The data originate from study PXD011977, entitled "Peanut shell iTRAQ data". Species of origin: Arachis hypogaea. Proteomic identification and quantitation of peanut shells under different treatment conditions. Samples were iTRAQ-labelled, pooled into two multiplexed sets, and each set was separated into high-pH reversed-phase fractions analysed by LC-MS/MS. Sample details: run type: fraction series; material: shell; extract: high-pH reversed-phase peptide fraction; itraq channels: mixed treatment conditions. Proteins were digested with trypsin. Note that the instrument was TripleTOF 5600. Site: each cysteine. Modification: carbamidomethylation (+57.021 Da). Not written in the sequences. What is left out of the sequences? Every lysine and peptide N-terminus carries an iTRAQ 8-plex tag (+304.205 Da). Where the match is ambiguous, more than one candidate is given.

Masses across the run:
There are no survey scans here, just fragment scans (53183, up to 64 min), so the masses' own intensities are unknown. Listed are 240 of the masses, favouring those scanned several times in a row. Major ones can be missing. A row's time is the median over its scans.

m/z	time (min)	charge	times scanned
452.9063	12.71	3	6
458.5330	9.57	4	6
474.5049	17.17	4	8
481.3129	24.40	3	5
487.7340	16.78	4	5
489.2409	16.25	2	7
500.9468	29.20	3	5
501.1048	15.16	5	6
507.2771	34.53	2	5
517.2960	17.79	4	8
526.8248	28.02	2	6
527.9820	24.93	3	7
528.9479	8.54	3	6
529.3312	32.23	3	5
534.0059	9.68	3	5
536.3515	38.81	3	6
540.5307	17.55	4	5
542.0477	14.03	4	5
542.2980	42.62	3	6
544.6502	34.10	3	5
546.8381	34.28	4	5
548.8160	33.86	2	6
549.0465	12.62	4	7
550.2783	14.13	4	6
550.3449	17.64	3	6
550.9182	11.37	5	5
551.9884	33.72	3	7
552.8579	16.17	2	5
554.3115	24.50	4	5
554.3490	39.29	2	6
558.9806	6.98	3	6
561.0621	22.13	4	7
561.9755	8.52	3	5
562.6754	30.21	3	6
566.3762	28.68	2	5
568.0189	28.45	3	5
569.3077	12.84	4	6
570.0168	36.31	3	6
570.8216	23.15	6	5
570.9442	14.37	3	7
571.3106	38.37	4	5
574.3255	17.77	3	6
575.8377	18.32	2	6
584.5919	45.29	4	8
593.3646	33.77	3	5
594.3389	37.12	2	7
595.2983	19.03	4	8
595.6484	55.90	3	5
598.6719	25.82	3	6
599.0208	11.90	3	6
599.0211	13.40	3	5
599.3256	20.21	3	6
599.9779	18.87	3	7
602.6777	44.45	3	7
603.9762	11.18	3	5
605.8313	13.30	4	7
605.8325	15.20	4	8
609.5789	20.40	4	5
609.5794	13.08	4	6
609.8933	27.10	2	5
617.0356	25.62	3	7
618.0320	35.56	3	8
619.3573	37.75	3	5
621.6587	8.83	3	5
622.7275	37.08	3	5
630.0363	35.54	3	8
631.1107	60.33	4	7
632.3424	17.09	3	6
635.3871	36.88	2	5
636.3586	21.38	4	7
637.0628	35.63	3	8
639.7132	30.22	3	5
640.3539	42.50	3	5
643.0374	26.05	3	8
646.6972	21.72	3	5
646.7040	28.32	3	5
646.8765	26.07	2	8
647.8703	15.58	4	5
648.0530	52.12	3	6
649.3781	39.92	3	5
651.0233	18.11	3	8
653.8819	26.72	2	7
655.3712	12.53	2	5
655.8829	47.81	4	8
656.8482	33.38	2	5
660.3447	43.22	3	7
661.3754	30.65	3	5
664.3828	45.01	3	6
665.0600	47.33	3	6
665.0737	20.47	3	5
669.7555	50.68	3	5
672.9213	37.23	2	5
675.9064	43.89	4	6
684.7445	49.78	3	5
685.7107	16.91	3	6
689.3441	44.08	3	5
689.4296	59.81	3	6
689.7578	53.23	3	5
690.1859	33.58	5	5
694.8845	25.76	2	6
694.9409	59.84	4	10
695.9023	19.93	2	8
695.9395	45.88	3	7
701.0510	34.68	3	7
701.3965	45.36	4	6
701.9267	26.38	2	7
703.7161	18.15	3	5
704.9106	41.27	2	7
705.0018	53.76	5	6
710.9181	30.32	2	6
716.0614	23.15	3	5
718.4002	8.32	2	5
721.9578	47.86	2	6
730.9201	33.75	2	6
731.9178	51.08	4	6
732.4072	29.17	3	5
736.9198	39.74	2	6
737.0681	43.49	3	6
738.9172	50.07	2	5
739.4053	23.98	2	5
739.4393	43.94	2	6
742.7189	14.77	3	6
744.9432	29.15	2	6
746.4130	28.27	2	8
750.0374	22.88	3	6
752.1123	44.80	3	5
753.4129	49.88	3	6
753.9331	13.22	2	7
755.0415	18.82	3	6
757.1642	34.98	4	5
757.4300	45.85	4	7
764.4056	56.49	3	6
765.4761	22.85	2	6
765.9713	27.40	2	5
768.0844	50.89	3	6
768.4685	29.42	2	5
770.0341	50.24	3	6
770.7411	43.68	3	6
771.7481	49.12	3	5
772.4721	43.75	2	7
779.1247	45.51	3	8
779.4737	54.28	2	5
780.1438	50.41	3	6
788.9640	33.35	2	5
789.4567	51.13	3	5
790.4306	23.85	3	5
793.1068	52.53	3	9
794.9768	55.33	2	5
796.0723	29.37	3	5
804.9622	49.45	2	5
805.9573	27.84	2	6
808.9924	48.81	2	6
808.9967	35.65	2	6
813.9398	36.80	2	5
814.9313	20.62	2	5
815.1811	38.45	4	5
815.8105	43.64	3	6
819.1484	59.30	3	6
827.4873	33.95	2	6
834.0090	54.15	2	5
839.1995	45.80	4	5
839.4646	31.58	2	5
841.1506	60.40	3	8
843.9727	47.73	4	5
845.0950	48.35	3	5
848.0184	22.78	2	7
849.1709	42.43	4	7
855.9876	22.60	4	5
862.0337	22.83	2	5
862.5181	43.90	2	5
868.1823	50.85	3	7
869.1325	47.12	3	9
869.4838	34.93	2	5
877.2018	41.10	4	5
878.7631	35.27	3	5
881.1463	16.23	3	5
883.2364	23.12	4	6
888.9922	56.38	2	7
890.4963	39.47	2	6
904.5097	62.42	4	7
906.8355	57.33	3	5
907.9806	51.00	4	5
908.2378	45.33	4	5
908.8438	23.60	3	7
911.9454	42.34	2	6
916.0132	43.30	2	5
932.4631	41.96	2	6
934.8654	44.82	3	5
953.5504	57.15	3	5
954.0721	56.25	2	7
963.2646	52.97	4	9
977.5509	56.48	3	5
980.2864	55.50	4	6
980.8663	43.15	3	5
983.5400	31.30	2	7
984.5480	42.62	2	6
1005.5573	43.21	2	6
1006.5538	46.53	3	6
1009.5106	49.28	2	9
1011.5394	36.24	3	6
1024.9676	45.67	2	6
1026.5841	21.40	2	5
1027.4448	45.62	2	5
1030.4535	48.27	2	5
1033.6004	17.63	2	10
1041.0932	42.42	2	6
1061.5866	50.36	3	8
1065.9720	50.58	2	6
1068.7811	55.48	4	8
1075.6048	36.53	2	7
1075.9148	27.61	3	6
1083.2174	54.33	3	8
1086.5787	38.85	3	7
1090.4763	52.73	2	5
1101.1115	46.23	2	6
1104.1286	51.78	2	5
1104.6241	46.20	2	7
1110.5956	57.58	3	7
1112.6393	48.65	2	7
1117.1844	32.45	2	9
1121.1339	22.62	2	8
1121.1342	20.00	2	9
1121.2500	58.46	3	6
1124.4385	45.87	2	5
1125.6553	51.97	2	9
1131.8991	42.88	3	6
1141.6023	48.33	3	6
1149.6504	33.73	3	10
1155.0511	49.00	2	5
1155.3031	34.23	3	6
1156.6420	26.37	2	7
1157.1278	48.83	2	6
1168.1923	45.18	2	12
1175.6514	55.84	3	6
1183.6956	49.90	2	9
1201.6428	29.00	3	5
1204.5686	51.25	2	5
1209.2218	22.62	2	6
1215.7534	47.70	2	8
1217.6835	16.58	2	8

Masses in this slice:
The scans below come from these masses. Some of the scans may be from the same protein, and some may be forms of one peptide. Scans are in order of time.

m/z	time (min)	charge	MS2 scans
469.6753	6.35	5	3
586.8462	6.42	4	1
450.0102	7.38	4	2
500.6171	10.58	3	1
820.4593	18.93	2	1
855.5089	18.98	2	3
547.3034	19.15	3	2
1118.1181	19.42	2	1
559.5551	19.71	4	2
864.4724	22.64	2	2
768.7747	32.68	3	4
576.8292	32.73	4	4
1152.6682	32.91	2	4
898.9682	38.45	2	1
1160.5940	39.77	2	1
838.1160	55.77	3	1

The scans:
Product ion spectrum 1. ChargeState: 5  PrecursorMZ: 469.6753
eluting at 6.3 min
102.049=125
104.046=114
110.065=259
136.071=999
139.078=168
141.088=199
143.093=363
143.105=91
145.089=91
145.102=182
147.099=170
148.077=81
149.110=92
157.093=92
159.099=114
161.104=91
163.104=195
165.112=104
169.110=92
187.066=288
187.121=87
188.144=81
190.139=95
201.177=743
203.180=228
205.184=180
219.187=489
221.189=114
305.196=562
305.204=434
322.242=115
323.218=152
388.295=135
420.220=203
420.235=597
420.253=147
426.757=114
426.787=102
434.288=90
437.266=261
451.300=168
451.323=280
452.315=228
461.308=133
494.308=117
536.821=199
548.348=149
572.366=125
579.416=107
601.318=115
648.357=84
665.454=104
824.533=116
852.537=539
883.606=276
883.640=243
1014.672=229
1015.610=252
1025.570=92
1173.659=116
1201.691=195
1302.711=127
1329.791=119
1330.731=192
Best candidate: DKYGEEMKK - 99%
Fragment matches:
451.323: y1
883.606: y2
1014.672: y3
572.366: y4^2
1329.791: y6
420.235: b1
852.537: b2
1015.610: b3
536.821: b4^2
1201.691: b5
1330.731: b6
434.288: y1-17
824.533: a2

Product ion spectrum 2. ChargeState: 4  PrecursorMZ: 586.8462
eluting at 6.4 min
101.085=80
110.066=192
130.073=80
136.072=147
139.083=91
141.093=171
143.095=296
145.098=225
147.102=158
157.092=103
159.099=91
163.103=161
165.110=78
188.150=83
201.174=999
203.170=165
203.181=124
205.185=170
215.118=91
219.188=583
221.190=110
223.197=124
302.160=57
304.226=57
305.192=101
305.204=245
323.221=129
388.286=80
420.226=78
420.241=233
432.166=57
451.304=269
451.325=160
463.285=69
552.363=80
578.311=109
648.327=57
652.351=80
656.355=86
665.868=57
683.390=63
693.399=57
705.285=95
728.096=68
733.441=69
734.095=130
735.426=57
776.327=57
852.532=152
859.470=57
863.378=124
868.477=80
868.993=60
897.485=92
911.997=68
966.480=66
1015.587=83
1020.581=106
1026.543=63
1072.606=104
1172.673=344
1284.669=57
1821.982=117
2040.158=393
Same neutral mass as scan 1, in a different charge state and at about the same time. Shared peaks include that scan's b1, b2, b3 and y1.
Best candidate: DKYGEEMKK - 90%
Fragment matches:
451.325: y1
420.241: b1
852.532: b2
1015.587: b3
1072.606: b4
665.868: b6^2

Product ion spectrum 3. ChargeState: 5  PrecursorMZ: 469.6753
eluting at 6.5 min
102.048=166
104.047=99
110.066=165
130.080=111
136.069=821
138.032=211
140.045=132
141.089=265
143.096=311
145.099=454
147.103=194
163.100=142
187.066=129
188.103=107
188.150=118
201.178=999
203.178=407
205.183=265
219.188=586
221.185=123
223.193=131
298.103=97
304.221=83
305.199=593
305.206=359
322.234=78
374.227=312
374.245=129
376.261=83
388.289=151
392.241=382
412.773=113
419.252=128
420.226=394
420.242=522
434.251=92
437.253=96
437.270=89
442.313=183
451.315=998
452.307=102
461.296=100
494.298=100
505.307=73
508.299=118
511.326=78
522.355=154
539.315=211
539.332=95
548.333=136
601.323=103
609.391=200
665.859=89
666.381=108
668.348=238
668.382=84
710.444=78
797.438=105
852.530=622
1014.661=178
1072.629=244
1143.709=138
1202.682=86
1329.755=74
The same precursor as scan 1 and at about the same time. The peaks in common include scan 1's b1, b2, y1 and y3.
Best candidate: DKYGEEMKK - 99%
Fragment matches:
451.315: y1
442.313: y2^2
1014.661: y3
1143.709: y4
1329.755: y6
420.242: b1
852.530: b2
508.299: b3^2
1072.629: b4
665.859: b6^2
392.241: a1

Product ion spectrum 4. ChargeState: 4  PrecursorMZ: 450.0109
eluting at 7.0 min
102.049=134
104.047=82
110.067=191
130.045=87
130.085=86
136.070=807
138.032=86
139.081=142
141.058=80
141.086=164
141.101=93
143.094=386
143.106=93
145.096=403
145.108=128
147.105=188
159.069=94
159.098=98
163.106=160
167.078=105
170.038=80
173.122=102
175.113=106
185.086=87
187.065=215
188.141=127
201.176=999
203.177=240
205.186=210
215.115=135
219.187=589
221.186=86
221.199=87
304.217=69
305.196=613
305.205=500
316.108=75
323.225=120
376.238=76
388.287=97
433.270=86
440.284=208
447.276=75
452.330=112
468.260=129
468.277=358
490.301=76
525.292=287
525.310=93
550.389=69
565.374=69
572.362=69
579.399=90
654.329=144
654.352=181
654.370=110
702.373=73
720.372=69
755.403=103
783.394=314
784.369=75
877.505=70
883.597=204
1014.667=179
Against scan 1, this peptide measures about 547.33 Da lighter. Shared peaks include that scan's y3 and y4^2. Moved by the same mass: that scan's b3 to 468.277 (b1 here), b6 to 783.394 (b4 here).
Best candidate: YGEEMKK - 90%
Fragment matches:
1014.667: y3
572.362: y4^2
468.277: b1
525.292: b2
654.329: b3
783.394: b4
440.284: a1

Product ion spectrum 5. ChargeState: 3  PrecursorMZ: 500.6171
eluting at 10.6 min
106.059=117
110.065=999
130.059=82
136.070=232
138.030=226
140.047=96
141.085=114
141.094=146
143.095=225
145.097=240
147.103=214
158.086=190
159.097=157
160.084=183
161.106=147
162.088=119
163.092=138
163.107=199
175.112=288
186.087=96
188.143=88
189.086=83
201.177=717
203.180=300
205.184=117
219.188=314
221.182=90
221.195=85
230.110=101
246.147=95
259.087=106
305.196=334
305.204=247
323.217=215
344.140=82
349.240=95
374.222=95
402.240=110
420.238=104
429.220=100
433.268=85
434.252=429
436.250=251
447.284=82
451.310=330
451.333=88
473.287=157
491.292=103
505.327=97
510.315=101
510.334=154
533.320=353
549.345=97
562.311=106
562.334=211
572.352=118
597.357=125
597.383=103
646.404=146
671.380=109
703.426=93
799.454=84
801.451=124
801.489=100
Best candidate: WAHTQVAVGAR - 90%
Fragment matches:
402.240: y4
473.287: y5
572.352: y6
801.451: y8
491.292: b1
562.334: b2
671.380: a3

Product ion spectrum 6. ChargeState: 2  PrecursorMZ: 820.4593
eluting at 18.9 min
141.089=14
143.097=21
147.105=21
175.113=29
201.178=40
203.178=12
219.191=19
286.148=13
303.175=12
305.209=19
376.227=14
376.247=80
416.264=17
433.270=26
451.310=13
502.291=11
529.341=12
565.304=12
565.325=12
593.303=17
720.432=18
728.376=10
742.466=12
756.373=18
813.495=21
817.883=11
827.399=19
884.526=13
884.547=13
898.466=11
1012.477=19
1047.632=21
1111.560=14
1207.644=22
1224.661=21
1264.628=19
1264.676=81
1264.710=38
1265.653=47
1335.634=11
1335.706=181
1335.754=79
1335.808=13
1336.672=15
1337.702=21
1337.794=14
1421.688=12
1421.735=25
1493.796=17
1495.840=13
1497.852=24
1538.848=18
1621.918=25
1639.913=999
Best candidate: AGCYAANVIIQR - 99%
Fragment matches:
303.175: y2
416.264: y3
529.341: y4
742.466: y6
813.495: y7
884.526: y8
1207.644: y10
1264.628: y11
376.247: b1
433.270: b2
593.303: b3
756.373: b4
827.399: b5
1012.477: b7
1111.560: b8
1337.702: b10
286.148: y2-17
565.304: a3
305.209: whole tag

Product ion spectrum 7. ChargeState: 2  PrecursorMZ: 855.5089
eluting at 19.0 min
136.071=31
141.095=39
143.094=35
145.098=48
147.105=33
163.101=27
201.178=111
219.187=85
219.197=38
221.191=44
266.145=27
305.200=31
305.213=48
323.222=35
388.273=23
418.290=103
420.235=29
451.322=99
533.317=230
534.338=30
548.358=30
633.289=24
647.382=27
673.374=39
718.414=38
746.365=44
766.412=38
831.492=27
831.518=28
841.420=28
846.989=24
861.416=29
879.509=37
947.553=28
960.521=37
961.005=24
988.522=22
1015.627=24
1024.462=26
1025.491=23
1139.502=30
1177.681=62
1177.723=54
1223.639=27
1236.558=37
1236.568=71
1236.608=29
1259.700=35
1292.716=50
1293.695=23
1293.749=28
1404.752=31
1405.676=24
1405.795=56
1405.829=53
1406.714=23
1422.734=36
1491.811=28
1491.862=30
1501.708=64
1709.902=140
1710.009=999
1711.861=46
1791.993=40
Best candidate: LN[Deamidated]NAILAEDK - 99%
Fragment matches:
451.322: y1
766.412: y4
879.509: y5
1177.681: y8
1292.716: y9
418.290: b1
533.317: b2
647.382: b3
718.414: b4
831.492: b5
1015.627: b7
1259.700: b9
846.989: precursor-17^2
1710.009: precursor
305.213: whole tag

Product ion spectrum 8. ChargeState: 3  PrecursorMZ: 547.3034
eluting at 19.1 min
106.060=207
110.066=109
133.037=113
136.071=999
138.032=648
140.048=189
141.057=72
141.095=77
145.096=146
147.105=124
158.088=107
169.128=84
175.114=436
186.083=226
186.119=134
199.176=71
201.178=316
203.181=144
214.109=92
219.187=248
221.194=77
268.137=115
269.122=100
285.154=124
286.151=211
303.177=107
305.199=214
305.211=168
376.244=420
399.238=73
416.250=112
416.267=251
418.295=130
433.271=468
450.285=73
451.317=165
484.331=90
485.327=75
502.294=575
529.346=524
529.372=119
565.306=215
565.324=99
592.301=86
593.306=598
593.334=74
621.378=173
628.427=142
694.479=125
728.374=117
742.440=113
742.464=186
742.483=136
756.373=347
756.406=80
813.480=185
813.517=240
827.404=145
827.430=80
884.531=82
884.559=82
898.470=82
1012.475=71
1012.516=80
The same neutral mass as scan 6, at another charge and at about the same time. The peaks in common include that scan's b5, b7, y2, y3, y4, y6, y7 and y8.
Best candidate: AGCYAANVIIQR - 99%
Fragment matches:
303.177: y2
416.267: y3
529.346: y4
742.464: y6
813.480: y7
884.531: y8
376.244: b1
433.271: b2
593.306: b3
756.373: b4
827.404: b5
1012.475: b7
286.151: y2-17
399.238: y3-17
565.306: a3
728.374: a4
285.154: ANV internal
305.211: whole tag

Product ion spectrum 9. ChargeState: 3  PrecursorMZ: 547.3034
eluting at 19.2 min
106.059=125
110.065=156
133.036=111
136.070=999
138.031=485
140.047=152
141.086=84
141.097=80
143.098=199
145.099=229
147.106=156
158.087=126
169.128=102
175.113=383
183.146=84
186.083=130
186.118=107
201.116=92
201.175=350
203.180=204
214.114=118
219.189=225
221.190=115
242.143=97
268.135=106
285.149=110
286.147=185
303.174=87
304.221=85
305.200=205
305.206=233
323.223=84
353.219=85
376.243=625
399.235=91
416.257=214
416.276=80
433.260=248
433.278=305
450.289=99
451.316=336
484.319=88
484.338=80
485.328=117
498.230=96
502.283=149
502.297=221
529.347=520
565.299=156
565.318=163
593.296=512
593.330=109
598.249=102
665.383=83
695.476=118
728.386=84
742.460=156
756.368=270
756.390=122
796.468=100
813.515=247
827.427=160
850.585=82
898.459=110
Same precursor as scan 8 and at about the same time. Recurring here: scan 8's b1, b2, b3, b4, y2, y3, y4 and y6.
Best candidate: AGCYAANVIIQR - 99%
Fragment matches:
303.174: y2
416.257: y3
529.347: y4
742.460: y6
376.243: b1
433.278: b2
593.296: b3
756.368: b4
286.147: y2-17
399.235: y3-17
796.468: y7-17
565.299: a3

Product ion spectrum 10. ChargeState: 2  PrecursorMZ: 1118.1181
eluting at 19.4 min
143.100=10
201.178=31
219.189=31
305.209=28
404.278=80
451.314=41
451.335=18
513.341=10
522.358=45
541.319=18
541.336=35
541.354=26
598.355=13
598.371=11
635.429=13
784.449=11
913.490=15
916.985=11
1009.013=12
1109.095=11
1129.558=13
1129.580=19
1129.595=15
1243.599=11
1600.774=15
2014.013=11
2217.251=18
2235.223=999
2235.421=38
Best candidate: VHGWETDNVEEIAK - 99%
Fragment matches:
451.314: y1
522.358: y2
635.429: y3
404.278: b1
541.336: b2
598.355: b3
784.449: b4
913.490: b5
1129.558: b7
1243.599: b8
1600.774: b11
513.341: a2
1109.095: precursor-18^2

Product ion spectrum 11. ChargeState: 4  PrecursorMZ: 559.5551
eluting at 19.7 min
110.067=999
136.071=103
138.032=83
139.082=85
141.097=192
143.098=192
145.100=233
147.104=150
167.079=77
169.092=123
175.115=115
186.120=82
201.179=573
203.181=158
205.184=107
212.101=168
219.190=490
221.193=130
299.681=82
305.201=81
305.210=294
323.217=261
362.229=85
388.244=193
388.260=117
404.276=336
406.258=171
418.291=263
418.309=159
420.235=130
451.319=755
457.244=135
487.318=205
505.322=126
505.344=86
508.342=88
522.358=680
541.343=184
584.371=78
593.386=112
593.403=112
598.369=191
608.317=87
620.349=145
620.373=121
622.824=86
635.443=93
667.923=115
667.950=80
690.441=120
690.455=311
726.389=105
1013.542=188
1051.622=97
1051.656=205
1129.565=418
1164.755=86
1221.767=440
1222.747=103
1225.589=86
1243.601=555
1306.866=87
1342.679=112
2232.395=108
Same neutral mass as scan 10, in a different charge state and at about the same time. Shared peaks include scan 10's b1, b2, b3, b7, b8, y1, y2 and y3.
Best candidate: VHGWETDNVEEIAK - 99%
Fragment matches:
451.319: y1
522.358: y2
635.443: y3
726.389: y10^2
404.276: b1
541.343: b2
598.369: b3
299.681: b3^2
457.244: b5^2
1129.565: b7
1243.601: b8
1342.679: b9
505.322: y2-17
1225.589: b8-18

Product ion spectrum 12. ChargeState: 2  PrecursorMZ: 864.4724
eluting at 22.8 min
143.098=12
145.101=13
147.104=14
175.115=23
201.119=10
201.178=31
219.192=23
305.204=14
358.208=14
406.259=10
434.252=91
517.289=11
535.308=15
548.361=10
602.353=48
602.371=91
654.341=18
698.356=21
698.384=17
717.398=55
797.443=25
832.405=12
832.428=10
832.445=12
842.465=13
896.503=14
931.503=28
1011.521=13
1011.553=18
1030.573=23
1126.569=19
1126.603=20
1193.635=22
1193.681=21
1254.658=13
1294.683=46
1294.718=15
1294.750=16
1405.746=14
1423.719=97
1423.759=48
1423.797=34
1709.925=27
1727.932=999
Best candidate: ETYVVDDAGVLSR - 99%
Fragment matches:
602.371: y6
717.398: y7
832.405: y8
931.503: y9
1030.573: y10
1193.635: y11
1294.683: y12
434.252: b1
535.308: b2
698.356: b3
797.443: b4
896.503: b5
1011.521: b6
1126.569: b7
358.208: y3-17
517.289: b2-18
406.259: a1
1727.932: precursor

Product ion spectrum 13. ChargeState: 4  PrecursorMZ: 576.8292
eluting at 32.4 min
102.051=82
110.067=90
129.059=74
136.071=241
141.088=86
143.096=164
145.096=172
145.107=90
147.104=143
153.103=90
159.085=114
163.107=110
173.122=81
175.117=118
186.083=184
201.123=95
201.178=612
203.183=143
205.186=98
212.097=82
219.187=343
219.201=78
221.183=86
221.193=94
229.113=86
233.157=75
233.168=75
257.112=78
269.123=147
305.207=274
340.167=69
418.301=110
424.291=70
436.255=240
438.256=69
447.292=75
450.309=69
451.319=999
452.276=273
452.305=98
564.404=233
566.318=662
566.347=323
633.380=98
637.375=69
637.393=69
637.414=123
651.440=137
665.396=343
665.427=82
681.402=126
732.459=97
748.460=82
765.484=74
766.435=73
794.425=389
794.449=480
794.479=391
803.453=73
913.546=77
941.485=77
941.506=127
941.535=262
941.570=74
Best candidate: FNVEFIAGGATQNSIK - 99%
Fragment matches:
451.319: y1
564.404: y2
651.440: y3
765.484: y4
452.276: b1
566.318: b2
665.396: b3
794.425: b4
941.506: b5
748.460: y4-17
424.291: a1
637.393: a3

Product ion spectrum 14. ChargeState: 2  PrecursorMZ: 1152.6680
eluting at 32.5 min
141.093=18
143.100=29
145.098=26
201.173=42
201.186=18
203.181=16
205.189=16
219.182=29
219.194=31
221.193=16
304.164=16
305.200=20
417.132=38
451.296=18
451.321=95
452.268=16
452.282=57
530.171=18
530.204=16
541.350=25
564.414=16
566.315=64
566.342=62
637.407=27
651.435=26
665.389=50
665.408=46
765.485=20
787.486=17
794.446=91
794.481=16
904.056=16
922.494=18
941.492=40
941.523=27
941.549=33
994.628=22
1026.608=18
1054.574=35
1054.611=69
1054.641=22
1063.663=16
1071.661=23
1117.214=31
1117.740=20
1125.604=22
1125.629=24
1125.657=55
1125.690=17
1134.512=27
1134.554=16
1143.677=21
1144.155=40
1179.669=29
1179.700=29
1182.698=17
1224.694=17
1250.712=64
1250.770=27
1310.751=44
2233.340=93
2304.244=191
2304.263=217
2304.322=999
The same neutral mass as scan 13, in a different charge state and at about the same time. The peaks in common include scan 13's b1, b2, b3, b5, y1, y3 and y4.
Best candidate: FNVEFIAGGATQNSIK - 99%
Fragment matches:
451.321: y1
651.435: y3
765.485: y4
1179.669: y9
1250.712: y10
452.282: b1
566.315: b2
665.389: b3
794.446: b4
941.492: b5
1054.574: b6
1125.629: b7
637.407: a3

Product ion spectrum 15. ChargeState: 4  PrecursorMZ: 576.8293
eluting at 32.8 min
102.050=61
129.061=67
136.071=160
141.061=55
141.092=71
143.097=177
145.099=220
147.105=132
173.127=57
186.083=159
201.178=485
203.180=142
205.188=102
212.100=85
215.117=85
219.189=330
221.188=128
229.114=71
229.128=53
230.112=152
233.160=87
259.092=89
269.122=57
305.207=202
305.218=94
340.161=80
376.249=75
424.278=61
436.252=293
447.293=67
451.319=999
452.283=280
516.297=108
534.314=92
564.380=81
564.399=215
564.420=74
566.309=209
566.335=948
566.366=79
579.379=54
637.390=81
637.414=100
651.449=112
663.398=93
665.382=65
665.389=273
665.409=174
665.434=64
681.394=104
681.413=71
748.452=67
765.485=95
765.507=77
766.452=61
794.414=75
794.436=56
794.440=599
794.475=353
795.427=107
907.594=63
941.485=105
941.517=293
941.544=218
Same precursor as scan 13 and at about the same time. Shared peaks include scan 13's b1, b3, b4, b5, y1, y2 and y4.
Best candidate: FNVEFIAGGATQNSIK - 99%
Fragment matches:
451.319: y1
564.399: y2
765.485: y4
452.283: b1
566.335: b2
665.389: b3
794.436: b4
941.517: b5
748.452: y4-17
424.278: a1
637.390: a3

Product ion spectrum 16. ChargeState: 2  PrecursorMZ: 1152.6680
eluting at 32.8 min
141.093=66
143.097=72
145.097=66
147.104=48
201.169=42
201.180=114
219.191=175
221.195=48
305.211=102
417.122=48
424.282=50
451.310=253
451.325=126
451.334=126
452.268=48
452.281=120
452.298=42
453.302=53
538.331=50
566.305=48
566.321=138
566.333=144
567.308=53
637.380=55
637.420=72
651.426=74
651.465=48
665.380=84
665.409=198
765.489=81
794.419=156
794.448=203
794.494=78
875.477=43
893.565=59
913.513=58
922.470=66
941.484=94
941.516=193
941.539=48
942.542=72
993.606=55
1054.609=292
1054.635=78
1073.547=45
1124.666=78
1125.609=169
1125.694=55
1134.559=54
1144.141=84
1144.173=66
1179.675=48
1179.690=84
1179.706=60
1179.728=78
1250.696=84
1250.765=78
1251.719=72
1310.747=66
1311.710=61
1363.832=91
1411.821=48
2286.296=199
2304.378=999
Same precursor as scan 14 and at about the same time. The peaks in common include scan 14's b3, b4, b7, y1, y3, y4, y9 and y10.
Best candidate: FNVEFIAGGATQNSIK - 99%
Fragment matches:
451.325: y1
651.426: y3
765.489: y4
1179.675: y9
1250.696: y10
452.281: b1
566.321: b2
665.380: b3
794.448: b4
941.516: b5
1125.609: b7
424.282: a1
538.331: a2
913.513: a5
1144.141: precursor-17^2
305.211: whole tag

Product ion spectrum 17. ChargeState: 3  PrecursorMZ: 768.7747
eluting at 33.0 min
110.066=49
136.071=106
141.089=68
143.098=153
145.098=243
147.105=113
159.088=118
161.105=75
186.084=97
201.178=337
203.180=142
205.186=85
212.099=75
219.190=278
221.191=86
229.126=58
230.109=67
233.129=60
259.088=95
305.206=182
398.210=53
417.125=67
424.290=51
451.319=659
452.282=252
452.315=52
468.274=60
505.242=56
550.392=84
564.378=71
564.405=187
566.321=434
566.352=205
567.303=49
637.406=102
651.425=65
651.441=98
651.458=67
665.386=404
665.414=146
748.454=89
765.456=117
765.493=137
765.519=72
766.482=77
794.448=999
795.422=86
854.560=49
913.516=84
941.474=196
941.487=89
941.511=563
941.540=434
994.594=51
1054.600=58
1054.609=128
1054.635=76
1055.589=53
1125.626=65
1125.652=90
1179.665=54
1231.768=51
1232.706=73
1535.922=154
The same neutral mass as scan 15, at another charge and at about the same time. The peaks in common include that scan's b1, b2, b3, b4, b5, y1 and y2.
Best candidate: FNVEFIAGGATQNSIK - 99%
Fragment matches:
451.319: y1
564.405: y2
651.441: y3
994.594: y6
1179.665: y9
452.282: b1
566.321: b2
665.386: b3
794.448: b4
941.511: b5
1054.600: b6
1125.626: b7
748.454: y4-17
1232.706: y10-18
424.290: a1
637.406: a3
913.516: a5

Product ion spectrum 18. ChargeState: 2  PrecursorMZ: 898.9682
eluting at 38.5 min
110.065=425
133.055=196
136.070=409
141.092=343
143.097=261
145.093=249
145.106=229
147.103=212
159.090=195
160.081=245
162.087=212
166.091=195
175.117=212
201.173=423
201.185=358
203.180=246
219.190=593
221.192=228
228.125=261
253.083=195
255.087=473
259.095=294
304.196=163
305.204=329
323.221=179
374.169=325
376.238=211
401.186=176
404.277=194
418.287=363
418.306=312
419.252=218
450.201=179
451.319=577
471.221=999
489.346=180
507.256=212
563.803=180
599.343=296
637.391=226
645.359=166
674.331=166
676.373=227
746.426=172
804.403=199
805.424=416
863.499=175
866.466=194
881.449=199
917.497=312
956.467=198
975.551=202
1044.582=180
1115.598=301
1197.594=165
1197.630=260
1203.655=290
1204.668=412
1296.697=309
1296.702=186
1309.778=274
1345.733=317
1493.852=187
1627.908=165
Best candidate: no confident match

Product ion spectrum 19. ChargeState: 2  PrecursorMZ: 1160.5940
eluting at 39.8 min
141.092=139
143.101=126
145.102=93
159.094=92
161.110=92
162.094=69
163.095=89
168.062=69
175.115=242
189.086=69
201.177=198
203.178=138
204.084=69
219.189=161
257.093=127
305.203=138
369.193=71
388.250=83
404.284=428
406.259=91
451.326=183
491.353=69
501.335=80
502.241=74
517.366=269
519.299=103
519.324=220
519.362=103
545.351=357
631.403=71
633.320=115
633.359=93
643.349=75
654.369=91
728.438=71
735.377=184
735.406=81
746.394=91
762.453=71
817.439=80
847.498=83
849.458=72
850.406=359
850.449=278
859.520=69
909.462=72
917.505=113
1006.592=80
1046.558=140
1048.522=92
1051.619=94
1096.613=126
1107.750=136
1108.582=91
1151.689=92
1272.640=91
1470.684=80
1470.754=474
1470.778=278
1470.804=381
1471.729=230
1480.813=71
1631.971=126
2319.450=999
Best candidate: VDTDDPTPEEAWDSIVAR - 90%
Fragment matches:
545.351: y5
917.505: y8
1272.640: y11
1470.754: y13
404.284: b1
519.299: b2
735.377: b4
850.406: b5
1048.522: b7
643.349: y6-17
159.094: W immonium

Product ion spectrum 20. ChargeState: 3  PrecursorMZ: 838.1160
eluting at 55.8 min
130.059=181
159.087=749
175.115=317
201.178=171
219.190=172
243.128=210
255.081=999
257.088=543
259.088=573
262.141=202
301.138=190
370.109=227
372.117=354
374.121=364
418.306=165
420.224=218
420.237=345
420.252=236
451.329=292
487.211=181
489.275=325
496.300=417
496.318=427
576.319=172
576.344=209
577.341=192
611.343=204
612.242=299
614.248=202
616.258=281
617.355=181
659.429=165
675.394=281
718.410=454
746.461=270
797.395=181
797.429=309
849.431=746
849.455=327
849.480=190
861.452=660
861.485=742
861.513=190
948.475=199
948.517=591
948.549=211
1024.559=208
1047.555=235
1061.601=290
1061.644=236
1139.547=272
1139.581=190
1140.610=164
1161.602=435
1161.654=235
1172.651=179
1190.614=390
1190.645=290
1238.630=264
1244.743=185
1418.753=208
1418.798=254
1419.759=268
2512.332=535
Best candidate: N[Deamidated]GVVADWNIVDNIWDHALR - 99%
Fragment matches:
175.115: y1
496.300: y4
797.395: y6
1139.547: y9
1238.630: y10
420.237: b1
576.319: b3
675.394: b4
861.452: b6
1047.555: b7
1161.602: b8

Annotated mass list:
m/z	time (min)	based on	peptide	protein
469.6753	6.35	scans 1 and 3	DKYGEEMKK	Adenosine kinase (A0A445E7D6)
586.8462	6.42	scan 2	DKYGEEMKK	Adenosine kinase (A0A445E7D6)
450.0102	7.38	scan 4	YGEEMKK	Adenosine kinase (A0A445E7D6)
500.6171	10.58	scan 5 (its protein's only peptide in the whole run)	WAHTQVAVGAR	Guanine nucleotide exchange factor SPIKE 1 (A0A444Z331) (rests on one peptide)
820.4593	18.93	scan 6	AGCYAANVIIQR	Adenosine kinase (A0A445E7D6)
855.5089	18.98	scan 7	LN[Deamidated]NAILAEDK	Adenosine kinase (A0A445E7D6)
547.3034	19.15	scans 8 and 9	AGCYAANVIIQR	Adenosine kinase (A0A445E7D6)
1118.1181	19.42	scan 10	VHGWETDNVEEIAK	Adenosine kinase (A0A445E7D6)
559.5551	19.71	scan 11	VHGWETDNVEEIAK	Adenosine kinase (A0A445E7D6)
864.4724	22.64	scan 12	ETYVVDDAGVLSR	UPF0603 protein (A0A444XLM2)
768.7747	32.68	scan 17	FNVEFIAGGATQNSIK	Adenosine kinase (A0A445E7D6)
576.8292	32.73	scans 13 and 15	FNVEFIAGGATQNSIK	Adenosine kinase (A0A445E7D6)
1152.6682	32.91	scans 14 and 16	FNVEFIAGGATQNSIK	Adenosine kinase (A0A445E7D6)
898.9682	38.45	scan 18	unknown	-
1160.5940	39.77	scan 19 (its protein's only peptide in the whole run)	VDTDDPTPEEAWDSIVAR	Histidinol dehydrogenase, chloroplastic (A0A445DMC3) (rests on one peptide)
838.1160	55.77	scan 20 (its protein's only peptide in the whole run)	N[Deamidated]GVVADWNIVDNIWDHALR	Actin-related protein 4 (A0A445DXG0) (rests on one peptide)

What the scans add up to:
- Scans 1, 2, 3, 4, 6, 7, 8, 9, 10, 11, 13, 14, 15, 16 and 17: 6 peptides of Adenosine kinase (Ahy_A02g005504, A0A445E7D6). These scans cover residues 36-45, 57-72, 93-101, 232-245 and 320-331 of its 343 residues.